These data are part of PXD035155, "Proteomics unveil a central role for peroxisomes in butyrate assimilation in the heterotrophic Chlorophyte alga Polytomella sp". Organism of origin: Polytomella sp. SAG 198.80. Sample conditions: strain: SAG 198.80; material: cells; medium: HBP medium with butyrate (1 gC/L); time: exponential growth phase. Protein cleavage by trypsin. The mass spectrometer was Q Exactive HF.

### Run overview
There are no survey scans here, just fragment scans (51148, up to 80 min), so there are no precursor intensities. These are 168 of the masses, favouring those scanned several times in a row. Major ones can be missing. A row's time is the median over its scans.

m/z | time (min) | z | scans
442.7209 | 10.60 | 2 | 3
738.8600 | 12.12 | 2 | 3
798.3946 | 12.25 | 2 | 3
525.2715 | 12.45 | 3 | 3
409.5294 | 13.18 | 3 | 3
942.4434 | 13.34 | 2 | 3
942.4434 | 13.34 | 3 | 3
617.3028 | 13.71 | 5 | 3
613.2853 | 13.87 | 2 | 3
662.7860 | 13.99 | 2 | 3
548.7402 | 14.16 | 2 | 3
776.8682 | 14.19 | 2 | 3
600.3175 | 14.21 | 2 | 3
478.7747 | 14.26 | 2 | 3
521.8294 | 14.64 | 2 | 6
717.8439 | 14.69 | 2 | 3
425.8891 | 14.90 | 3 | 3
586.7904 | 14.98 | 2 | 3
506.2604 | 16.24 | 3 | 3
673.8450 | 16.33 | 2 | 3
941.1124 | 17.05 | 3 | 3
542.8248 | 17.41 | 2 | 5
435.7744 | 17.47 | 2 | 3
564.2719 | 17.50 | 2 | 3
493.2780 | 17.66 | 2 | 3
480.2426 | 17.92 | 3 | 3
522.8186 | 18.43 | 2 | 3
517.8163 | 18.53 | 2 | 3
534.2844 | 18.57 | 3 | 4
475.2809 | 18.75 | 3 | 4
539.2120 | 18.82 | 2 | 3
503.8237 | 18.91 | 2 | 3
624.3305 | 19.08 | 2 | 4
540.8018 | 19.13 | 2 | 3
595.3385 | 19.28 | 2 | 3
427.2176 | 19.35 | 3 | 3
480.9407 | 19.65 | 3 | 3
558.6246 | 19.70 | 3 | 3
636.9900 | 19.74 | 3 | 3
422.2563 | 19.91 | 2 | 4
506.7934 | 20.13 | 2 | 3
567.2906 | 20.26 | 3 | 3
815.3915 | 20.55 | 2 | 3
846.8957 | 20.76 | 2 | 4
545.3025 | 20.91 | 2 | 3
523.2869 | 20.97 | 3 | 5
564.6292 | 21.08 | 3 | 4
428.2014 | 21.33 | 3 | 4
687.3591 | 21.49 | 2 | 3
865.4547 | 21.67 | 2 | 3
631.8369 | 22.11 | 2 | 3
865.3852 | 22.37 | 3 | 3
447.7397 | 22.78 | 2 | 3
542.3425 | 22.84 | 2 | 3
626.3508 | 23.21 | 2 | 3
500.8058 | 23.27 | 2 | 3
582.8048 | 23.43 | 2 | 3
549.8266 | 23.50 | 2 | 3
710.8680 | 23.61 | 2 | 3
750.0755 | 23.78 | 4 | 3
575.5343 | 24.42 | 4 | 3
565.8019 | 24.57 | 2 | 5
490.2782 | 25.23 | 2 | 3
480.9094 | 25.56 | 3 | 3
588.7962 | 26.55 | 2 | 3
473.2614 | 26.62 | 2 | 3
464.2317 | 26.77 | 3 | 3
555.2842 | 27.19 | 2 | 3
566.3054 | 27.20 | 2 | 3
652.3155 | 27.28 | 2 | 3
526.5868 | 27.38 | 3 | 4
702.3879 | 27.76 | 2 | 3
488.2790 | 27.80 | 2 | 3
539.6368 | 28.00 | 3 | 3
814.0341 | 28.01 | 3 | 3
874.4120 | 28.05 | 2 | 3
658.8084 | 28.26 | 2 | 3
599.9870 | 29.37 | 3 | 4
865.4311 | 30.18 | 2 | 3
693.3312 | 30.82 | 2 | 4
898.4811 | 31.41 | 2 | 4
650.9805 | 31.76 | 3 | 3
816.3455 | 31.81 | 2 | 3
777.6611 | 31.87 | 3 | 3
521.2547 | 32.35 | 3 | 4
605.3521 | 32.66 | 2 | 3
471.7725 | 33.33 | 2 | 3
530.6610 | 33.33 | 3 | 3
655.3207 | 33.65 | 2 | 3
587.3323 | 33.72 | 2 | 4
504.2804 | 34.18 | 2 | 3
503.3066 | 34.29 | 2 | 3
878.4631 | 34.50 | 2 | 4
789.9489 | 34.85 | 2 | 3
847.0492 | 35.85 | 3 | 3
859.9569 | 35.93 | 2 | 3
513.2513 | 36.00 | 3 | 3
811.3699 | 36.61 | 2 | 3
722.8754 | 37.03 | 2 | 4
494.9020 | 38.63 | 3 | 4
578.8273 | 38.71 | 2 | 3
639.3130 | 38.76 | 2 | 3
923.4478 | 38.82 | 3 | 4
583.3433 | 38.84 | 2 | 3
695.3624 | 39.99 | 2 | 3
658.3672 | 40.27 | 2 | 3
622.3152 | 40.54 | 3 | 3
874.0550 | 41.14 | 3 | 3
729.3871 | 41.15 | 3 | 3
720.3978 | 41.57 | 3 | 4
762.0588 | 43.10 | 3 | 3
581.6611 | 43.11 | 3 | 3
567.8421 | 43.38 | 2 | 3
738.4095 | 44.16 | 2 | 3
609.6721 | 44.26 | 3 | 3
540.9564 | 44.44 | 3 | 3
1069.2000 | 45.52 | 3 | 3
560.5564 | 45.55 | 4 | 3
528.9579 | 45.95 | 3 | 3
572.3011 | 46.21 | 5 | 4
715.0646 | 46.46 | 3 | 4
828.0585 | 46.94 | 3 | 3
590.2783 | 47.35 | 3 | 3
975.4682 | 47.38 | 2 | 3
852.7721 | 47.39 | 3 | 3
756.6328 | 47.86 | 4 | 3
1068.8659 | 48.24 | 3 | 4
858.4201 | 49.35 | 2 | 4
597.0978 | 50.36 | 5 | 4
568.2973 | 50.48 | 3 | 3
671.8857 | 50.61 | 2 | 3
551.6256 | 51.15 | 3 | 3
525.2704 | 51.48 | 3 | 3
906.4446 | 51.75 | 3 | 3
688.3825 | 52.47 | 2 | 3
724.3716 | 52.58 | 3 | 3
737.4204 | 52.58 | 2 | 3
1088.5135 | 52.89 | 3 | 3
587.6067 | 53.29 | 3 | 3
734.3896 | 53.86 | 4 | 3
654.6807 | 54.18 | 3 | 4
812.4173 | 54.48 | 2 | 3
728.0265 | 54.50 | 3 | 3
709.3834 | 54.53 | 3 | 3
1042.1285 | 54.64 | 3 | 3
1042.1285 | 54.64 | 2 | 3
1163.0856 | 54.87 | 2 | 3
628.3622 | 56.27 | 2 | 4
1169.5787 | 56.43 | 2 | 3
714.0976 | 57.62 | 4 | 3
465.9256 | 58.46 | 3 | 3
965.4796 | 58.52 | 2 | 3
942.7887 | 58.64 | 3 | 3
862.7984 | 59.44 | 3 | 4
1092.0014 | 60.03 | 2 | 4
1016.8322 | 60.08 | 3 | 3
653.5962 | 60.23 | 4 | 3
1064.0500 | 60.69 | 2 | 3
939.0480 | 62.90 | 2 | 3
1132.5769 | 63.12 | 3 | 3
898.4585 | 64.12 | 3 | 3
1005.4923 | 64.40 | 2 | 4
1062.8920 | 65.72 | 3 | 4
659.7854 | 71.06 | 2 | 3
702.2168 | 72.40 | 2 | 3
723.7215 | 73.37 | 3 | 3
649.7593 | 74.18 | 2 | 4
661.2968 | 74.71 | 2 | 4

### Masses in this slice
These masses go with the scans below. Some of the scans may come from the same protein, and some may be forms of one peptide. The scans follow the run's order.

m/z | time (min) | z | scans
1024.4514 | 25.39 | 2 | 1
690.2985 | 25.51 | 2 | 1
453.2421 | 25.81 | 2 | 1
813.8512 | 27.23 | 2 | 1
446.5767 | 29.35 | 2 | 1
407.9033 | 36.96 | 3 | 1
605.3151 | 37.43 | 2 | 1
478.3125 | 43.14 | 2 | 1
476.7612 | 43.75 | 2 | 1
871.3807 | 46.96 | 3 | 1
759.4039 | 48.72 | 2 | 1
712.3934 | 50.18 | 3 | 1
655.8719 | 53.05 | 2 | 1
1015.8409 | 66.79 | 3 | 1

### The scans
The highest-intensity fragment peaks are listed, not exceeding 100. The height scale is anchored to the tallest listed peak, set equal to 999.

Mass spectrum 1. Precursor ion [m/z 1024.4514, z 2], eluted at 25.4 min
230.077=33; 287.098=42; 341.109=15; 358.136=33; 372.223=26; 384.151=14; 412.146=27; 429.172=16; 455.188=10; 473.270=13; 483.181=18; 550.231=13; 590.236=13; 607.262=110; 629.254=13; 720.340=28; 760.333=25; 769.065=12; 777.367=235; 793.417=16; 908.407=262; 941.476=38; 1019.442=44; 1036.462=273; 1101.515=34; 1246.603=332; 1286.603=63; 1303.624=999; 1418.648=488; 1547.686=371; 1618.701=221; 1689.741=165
Interpreted peaks: 607.262 y5, 720.340 y6, 777.367 y7, 908.407 y8, 1036.462 y9, 1246.603 y11, 1303.624 y12, 1418.648 y13, 1547.686 y14, 230.077 b2, 287.098 b3, 358.136 b4, 429.172 b5, 629.254 b7, 590.236 y5-NH3, 760.333 y7-NH3, 1019.442 y9-NH3, 1286.603 y12-NH3, 341.109 b4-NH3, 412.146 b5-NH3, 483.181 b6-NH3
Sequences that fit: {"NDGAAAEDGPIQMGLGTNC(cam)R picked at isotope +1": "confident, 99%"}

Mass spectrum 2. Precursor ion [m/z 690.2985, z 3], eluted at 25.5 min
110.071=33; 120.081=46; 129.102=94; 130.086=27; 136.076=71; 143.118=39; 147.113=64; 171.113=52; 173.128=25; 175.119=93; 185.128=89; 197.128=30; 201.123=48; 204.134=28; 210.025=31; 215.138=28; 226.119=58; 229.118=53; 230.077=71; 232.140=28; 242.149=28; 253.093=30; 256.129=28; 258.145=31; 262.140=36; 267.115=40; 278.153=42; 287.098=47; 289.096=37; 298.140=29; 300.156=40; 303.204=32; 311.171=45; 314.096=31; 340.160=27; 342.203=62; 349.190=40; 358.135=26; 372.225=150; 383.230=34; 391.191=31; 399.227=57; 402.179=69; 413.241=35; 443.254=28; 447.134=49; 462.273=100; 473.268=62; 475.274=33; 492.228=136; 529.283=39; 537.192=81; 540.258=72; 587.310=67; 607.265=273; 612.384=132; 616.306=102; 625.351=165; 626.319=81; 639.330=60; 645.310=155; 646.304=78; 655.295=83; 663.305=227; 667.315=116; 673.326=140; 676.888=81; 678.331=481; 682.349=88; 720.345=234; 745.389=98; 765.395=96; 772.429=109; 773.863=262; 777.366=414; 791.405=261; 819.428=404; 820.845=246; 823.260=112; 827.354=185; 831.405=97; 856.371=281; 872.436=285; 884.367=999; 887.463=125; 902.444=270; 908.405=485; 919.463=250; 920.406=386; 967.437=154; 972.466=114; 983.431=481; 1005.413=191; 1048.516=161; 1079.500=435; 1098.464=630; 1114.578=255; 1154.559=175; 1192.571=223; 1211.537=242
Interpreted peaks: 175.119 y1, 607.265 y5, 720.345 y6, 777.366 y7, 908.405 y8, 856.371 y16^2, 920.406 y18^2, 230.077 b2, 287.098 b3, 358.135 b4
Sequences that fit: {"NDGAAAEDGPIQMGLGTNC(cam)R plus a sodium ion in place of a proton (+21.982 Da), site not determined": "possible, 40%", "none of these": "possible, 60%"}

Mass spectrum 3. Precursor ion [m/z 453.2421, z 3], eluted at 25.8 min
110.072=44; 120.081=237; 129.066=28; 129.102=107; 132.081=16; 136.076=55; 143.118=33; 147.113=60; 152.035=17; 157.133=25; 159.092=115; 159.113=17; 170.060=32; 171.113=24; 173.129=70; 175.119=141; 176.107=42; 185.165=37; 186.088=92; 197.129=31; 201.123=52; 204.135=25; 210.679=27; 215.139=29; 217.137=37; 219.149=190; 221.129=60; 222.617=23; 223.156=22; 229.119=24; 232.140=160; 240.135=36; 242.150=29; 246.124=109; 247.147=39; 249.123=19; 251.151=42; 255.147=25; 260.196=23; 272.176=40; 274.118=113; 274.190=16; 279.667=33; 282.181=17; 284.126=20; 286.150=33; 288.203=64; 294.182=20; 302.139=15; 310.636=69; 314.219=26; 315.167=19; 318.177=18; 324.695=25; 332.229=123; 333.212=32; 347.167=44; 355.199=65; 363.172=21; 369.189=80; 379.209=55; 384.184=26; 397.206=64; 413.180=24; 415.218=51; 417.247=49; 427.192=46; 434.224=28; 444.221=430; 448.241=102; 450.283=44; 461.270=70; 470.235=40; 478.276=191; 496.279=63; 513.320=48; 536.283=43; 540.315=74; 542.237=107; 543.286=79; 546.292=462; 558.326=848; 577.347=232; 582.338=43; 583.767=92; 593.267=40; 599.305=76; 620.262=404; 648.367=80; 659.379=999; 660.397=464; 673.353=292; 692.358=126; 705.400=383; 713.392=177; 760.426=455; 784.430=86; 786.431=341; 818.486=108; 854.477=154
Interpreted peaks: 147.113 y1, 204.135 y2, 332.229 y3, 461.270 y4, 558.326 y5, 279.667 y5^2, 673.353 y6, 786.431 y7, 186.088 b2, 129.102 y1-H2O, 314.219 y3-H2O, 540.315 y5-H2O, 159.092 Imm-W
Sequences that fit: {"GQLSWLDPEKGK": "confident, 99%"}

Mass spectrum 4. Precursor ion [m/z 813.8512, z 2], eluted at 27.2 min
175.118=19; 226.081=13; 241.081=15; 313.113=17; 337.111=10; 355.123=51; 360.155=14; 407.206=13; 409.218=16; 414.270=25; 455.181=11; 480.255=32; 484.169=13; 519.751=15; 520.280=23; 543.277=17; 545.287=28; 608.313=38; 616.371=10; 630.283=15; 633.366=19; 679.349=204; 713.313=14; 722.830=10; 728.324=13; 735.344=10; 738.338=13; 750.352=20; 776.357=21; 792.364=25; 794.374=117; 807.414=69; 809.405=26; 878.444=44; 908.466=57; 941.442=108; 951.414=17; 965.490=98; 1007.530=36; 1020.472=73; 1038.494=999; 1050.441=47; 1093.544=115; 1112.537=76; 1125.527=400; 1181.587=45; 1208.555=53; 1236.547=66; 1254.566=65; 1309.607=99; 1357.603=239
Interpreted peaks: 175.118 y1, 409.218 y3, 480.255 y4, 608.313 y5, 679.349 y6, 794.374 y7, 941.442 y8, 1038.494 y9, 519.751 y9^2, 1125.527 y10, 1254.566 y11, 1236.547 y11-H2O, 241.081 b2-H2O, 355.123 b3-H2O, 484.169 b4-H2O, 360.155 int PFD, 630.283 int PFDAQA
Sequences that fit: {"EENESPFDAQAFSR": "confident, 99%"}

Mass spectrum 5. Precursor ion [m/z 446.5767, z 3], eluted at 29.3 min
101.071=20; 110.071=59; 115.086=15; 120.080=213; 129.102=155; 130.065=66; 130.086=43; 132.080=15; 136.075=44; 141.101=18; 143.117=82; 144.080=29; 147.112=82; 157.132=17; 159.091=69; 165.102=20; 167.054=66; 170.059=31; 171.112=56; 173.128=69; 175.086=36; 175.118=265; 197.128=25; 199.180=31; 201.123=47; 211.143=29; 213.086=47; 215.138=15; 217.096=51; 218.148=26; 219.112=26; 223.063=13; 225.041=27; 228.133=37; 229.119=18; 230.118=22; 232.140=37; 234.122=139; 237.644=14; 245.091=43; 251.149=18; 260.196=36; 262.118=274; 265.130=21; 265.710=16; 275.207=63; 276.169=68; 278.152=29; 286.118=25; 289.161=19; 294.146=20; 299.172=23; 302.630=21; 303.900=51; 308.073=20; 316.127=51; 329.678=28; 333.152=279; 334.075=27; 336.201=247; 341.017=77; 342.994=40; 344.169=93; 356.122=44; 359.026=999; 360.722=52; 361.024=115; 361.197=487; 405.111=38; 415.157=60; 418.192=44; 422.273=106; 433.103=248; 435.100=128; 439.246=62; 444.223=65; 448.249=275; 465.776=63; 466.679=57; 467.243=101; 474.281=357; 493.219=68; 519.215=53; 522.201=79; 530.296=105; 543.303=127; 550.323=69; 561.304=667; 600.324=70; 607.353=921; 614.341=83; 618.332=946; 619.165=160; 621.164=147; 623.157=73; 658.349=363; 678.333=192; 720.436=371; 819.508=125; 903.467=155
Interpreted peaks: 147.112 y1, 275.207 y2, 422.273 y3, 607.353 y5, 720.436 y6, 360.722 y6^2, 819.508 y7, 262.118 b2, 519.215 b4, 129.102 y1-H2O, 130.086 y1-NH3, 465.776 y8-H2O^2, 530.296 y9-NH3^2, 245.091 b2-NH3, 234.122 a2, 299.172 int LGQ, 333.152 int GQF, 101.071 Imm-Q, 120.080 Imm-F
Sequences that fit: {"NFQEVLGQFKK": "confident, 99%"}

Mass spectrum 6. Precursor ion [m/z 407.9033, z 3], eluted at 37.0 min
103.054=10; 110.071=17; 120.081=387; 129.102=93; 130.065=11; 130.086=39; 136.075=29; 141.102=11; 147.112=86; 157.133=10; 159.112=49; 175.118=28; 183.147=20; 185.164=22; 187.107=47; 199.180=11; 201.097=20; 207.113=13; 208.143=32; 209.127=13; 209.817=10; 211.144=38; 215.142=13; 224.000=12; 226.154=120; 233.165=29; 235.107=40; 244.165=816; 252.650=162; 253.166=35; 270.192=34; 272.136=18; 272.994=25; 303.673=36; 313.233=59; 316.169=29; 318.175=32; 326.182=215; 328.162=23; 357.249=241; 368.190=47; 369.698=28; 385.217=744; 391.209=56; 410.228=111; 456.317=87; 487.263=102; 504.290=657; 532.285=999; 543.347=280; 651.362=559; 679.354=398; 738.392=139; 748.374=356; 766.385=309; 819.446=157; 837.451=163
Interpreted peaks: 147.112 y1, 244.165 y2, 357.249 y3, 456.317 y4, 543.347 y5, 318.175 y8^3, 270.192 b2, 385.217 b3, 532.285 b4, 679.354 b5, 766.385 b6, 129.102 y1-H2O, 130.086 y1-NH3, 226.154 y2-H2O, 253.166 b2-NH3, 368.190 b3-NH3, 748.374 b6-H2O, 504.290 a4, 651.362 a5, 738.392 a6, 159.112 int SV-CO, 183.147 int IP-CO, 187.107 int SV, 207.113 int FS-CO, 211.144 int IP, 235.107 int FS, 272.136 int RD, 120.081 Imm-F
Sequences that fit: {"LRDFFSVIPK": "confident, 99%"}

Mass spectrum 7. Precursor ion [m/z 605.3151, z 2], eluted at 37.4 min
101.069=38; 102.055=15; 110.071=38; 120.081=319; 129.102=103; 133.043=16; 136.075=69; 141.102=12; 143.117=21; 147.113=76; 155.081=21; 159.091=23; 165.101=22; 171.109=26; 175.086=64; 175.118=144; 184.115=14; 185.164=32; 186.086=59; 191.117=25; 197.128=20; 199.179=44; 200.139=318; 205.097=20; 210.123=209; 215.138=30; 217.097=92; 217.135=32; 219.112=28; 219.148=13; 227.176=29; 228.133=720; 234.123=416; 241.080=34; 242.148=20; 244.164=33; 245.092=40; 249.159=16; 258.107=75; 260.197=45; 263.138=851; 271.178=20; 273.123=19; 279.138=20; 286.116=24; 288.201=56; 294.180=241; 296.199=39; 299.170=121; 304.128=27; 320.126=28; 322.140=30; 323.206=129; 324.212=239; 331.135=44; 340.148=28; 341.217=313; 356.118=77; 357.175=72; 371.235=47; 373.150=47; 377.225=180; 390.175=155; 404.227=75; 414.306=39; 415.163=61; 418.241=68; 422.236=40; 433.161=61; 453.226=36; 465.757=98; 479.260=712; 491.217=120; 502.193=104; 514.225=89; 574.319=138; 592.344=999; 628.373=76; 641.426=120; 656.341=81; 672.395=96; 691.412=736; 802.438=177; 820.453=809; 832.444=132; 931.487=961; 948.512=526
Compared with scan 5, this peptide measures about 128.09 Da lighter. Recurring here: that scan's y1. Moved by the same mass: that scan's y3 to 294.180 (y2 here), y5 to 479.260 (y4 here), y6 to 592.344 (y5 here), y7 to 691.412 (y6 here).
Interpreted peaks: 147.113 y1, 294.180 y2, 422.236 y3, 479.260 y4, 592.344 y5, 691.412 y6, 820.453 y7, 948.512 y8, 390.175 b3, 129.102 y1-H2O, 404.227 y3-H2O, 802.438 y7-H2O, 931.487 y8-NH3, 465.757 y8-H2O^2, 245.092 b2-NH3, 373.150 b3-NH3, 502.193 b4-NH3, 234.123 a2, 186.086 int GQ, 258.107 int QE, 299.170 int LGQ, 357.175 int QEV, 101.069 Imm-Q, 102.055 Imm-E, 120.081 Imm-F
Sequences that fit: {"NFQEVLGQFK": "confident, 99%"}

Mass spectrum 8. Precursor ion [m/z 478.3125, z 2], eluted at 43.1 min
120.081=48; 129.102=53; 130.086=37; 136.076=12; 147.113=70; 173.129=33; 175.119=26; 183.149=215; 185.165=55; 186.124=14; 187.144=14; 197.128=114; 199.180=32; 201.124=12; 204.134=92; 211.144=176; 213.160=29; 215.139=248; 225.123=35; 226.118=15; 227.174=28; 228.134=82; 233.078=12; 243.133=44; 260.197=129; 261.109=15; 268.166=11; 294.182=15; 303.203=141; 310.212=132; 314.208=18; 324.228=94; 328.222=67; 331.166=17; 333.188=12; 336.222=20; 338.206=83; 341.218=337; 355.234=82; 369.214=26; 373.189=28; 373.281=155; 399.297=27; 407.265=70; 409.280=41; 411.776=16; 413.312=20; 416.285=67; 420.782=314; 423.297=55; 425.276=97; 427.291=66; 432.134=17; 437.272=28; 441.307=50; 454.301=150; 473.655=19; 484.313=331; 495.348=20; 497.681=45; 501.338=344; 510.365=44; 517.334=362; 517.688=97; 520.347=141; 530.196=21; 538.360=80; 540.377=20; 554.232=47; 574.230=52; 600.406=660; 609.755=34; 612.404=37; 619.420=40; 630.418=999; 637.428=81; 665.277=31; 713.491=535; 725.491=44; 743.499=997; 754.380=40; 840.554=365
Interpreted peaks: 147.113 y1, 260.197 y2, 373.281 y3, 501.338 y4, 600.406 y5, 713.491 y6, 243.133 b2, 129.102 y1-H2O, 130.086 y1-NH3, 484.313 y4-NH3, 225.123 b2-H2O, 338.206 b3-H2O, 437.272 b4-H2O, 215.139 a2, 328.222 a3, 341.218 int LVQ, 355.234 int QLL, 454.301 int LLVQ
Sequences that fit: {"ELLVQLLK": "probable, 95%"}
Likely also present: LPLLTLVGK, 2+, precursor 477.32. Ions: 204.134 y2, 211.144 b2, 303.203 y3, 324.228 b3, 416.285 y4, 517.334 y5, 538.360 b5, 630.418 y6, 743.499 y7, 840.554 y8

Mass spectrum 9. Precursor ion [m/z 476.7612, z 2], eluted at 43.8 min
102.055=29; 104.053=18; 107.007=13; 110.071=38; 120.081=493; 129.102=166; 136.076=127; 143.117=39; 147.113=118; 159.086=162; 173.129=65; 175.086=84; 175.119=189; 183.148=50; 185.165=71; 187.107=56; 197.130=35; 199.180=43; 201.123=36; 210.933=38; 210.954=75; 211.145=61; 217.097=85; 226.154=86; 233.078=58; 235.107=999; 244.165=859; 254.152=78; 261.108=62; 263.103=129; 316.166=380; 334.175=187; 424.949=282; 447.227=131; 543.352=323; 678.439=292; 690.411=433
Relative to scan 6, the neutral mass is about 269.18 Da lighter. Recurring here: that scan's y1, y2 and y5. Moved by the same mass: that scan's b4 to 263.103 (b2 here).
Interpreted peaks: 147.113 y1, 244.165 y2, 543.352 y5, 263.103 b2, 129.102 y1-H2O, 226.154 y2-H2O, 235.107 a2, 183.148 int IP-CO, 187.107 int SV, 211.145 int IP, 316.166 int FSV-H2O, 334.175 int FSV, 120.081 Imm-F
Sequences that fit: {"DFFSVIPK": "probable, 95%"}

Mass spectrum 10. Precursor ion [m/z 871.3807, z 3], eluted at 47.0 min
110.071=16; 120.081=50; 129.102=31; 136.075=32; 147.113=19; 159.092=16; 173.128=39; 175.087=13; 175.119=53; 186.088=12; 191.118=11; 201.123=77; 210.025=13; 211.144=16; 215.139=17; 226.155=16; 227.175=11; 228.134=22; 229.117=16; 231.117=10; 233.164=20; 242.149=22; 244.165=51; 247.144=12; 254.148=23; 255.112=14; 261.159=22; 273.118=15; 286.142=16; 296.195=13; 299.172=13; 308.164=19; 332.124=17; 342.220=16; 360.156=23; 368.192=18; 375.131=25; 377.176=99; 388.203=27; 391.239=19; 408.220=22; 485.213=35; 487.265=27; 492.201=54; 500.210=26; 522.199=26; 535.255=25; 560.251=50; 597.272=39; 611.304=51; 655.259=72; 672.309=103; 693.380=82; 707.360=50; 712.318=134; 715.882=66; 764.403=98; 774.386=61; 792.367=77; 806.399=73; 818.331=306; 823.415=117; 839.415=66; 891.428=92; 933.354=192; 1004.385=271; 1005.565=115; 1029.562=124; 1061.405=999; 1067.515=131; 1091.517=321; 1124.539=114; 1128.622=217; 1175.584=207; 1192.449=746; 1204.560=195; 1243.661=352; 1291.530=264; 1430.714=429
Interpreted peaks: 175.119 y1, 377.176 y3, 492.201 y4, 655.259 y5, 818.331 y6, 933.354 y7, 1004.385 y8, 1061.405 y9, 1192.449 y10, 1291.530 y11, 792.367 b8, 891.428 b9, 273.118 y2-NH3, 360.156 y3-NH3, 522.199 y9-H2O^2, 191.118 a2, 201.123 int VE-CO, 229.117 int VE, 231.117 int VM, 233.164 int FI-CO, 261.159 int FI, 375.131 int MGAD, 120.081 Imm-F, 136.075 Imm-Y
Sequences that fit: {"AFIGSGC(cam)VVEDSVVMGADYYDSDR": "confident, 99%"}

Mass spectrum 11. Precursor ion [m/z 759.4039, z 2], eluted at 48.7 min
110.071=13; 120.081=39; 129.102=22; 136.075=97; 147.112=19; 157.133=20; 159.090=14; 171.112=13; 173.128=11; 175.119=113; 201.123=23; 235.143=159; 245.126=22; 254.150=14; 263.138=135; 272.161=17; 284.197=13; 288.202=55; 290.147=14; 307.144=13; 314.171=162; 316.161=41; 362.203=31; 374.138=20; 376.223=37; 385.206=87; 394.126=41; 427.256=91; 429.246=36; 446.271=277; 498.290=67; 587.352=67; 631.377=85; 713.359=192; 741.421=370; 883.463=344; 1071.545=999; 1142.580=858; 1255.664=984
Interpreted peaks: 175.119 y1, 290.147 y2, 713.359 y5, 883.463 y7, 1071.545 y9, 1142.580 y10, 1255.664 y11, 263.138 b2, 376.223 b3, 245.126 b2-H2O, 429.246 b4-H2O, 235.143 a2, 171.112 int GI, 254.150 int LAS-H2O, 272.161 int LAS, 284.197 int VLA, 120.081 Imm-F, 136.075 Imm-Y
Sequences that fit: {"YVLASTGIYLFDR": "confident, 99%"}

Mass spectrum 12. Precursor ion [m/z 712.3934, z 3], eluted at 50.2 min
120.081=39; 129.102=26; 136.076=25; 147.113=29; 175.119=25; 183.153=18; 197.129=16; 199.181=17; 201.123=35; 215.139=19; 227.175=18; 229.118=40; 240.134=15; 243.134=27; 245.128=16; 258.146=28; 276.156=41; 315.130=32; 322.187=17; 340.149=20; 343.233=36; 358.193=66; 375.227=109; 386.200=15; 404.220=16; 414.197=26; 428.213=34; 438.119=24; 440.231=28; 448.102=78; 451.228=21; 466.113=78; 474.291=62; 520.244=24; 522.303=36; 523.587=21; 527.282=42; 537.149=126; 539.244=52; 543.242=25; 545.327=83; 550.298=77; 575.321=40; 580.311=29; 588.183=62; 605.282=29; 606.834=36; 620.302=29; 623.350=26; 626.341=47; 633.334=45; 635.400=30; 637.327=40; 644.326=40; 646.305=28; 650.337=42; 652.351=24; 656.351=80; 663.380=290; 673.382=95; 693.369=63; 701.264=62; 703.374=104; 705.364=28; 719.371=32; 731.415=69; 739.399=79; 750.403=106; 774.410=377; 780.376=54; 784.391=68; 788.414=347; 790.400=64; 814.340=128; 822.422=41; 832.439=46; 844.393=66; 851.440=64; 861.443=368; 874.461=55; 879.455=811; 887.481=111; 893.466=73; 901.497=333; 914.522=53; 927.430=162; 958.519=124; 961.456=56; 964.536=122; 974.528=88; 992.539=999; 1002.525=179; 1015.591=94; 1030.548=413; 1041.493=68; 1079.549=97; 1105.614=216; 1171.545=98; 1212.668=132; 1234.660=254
Interpreted peaks: 147.113 y1, 276.156 y2, 375.227 y3, 474.291 y4, 545.327 y5, 673.382 y6, 788.414 y7, 901.497 y8, 1030.548 y9, 229.118 b2, 550.298 b5, 663.380 b6, 879.455 b8, 440.231 b8^2, 992.539 b9, 1105.614 b10, 1234.660 b11, 129.102 y1-H2O, 258.146 y2-H2O, 358.193 y3-NH3, 386.200 y7-NH3^2, 861.443 b8-H2O, 974.528 b9-H2O, 201.123 a2, 522.303 a5, 199.181 int LI-CO, 215.139 int EI-CO, 227.175 int LI, 243.134 int EI, 315.130 int DQA, 322.187 int IAH, 414.197 int DQAV, 428.213 int LDQA, 451.228 int EIAH
Sequences that fit: {"VEIAHLSELIELDQAVVEK": "confident, 99%"}

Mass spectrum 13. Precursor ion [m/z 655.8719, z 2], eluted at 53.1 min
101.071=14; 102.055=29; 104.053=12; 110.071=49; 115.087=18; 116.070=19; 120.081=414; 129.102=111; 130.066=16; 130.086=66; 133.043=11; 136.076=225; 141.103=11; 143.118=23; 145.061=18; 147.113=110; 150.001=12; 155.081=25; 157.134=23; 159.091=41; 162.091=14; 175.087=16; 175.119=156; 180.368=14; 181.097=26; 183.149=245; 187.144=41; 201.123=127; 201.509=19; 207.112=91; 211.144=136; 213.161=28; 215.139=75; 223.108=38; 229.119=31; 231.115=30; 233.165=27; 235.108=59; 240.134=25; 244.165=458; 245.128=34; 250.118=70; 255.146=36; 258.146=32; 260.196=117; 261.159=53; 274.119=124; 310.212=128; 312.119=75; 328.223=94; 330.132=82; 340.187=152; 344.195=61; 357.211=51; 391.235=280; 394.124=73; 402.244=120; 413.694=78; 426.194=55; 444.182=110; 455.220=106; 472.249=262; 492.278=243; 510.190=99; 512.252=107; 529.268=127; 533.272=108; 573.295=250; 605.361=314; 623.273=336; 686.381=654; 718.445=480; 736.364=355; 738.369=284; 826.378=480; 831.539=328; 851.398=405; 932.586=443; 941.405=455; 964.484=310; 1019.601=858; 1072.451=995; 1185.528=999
Interpreted peaks: 147.113 y1, 244.165 y2, 391.235 y3, 492.278 y4, 605.361 y5, 718.445 y6, 831.539 y7, 932.586 y8, 1019.601 y9, 145.061 b2, 129.102 y1-H2O, 130.086 y1-NH3, 274.119 b3-H2O, 310.212 int TLL-H2O, 328.223 int TLL, 120.081 Imm-F
Sequences that fit: {"GSFSTLLLTFPK": "confident, 99%"}

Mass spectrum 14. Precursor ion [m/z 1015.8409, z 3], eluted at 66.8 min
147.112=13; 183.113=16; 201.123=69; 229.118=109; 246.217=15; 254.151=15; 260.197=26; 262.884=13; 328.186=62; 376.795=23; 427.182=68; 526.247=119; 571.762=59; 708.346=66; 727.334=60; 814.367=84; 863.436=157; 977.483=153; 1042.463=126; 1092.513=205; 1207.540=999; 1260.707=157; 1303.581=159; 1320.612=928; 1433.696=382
Interpreted peaks: 147.112 y1, 260.197 y2, 863.436 y8, 977.483 y9, 1092.513 y10, 1207.540 y11, 1320.612 y12, 1433.696 y13, 229.118 b2, 328.186 b3, 1042.463 b10, 1303.581 y12-NH3, 708.346 y13-H2O^2, 201.123 a2, 427.182 int PEEA, 526.247 int PEEAV
Sequences that fit: {"DLVSSNPEEAVSILSAIIDDNTSNSDVLK": "probable, 90%"}

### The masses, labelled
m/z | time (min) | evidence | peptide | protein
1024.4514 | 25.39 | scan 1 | NDGAAAEDGPIQMGLGTNC(cam)R picked at isotope +1 | glucose-1-phosphate adenylyltransferase (A0A6U0V060)
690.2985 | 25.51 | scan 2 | NDGAAAEDGPIQMGLGTNC(cam)R with a sodium ion in place of a proton (+21.982 Da) (unlocalised) (only a guess) | glucose-1-phosphate adenylyltransferase (A0A6U0V060), if the peptide is right
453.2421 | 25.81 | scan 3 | GQLSWLDPEKGK | glucose-1-phosphate adenylyltransferase (A0A6U0V060)
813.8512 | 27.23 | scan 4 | EENESPFDAQAFSR | glucose-1-phosphate adenylyltransferase (A0A6U0V060)
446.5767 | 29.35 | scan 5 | NFQEVLGQFKK | PCI domain-containing protein (A0A7S0V359)
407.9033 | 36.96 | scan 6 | LRDFFSVIPK | PCI domain-containing protein (A0A7S0V359)
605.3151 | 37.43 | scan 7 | NFQEVLGQFK | PCI domain-containing protein (A0A7S0V359)
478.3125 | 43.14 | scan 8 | ELLVQLLK | glucose-1-phosphate adenylyltransferase (A0A6U0V060)
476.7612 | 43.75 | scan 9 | DFFSVIPK | PCI domain-containing protein (A0A7S0V359)
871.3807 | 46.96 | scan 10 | AFIGSGC(cam)VVEDSVVMGADYYDSDR | glucose-1-phosphate adenylyltransferase (A0A6U0V060)
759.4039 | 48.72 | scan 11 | YVLASTGIYLFDR | glucose-1-phosphate adenylyltransferase (A0A6U0V060)
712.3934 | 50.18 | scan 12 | VEIAHLSELIELDQAVVEK | PCI domain-containing protein (A0A7S0V359)
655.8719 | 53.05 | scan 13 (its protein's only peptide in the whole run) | GSFSTLLLTFPK | EF-hand domain-containing protein (A0A7S0URI0) (rests on one peptide)
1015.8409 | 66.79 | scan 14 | DLVSSNPEEAVSILSAIIDDNTSNSDVLK | PCI domain-containing protein (A0A7S0V359)

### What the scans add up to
- Scans 1, 3, 4, 8, 10 and 11: 6 peptides of glucose-1-phosphate adenylyltransferase (PPAR00522_LOCUS6179, A0A6U0V060, Polytomella parva). These scans cover residues 302-334, 386-399, 443-466 and 470-489 of its 545 residues. Scan 2 may belong here too.
- Scans 5, 6, 7, 9, 12 and 14: 6 peptides of PCI domain-containing protein (PPAR00522_LOCUS14020, A0A7S0V359, Polytomella parva). These scans cover residues 13-41, 70-79, 297-307 and 341-359 of its 421 residues.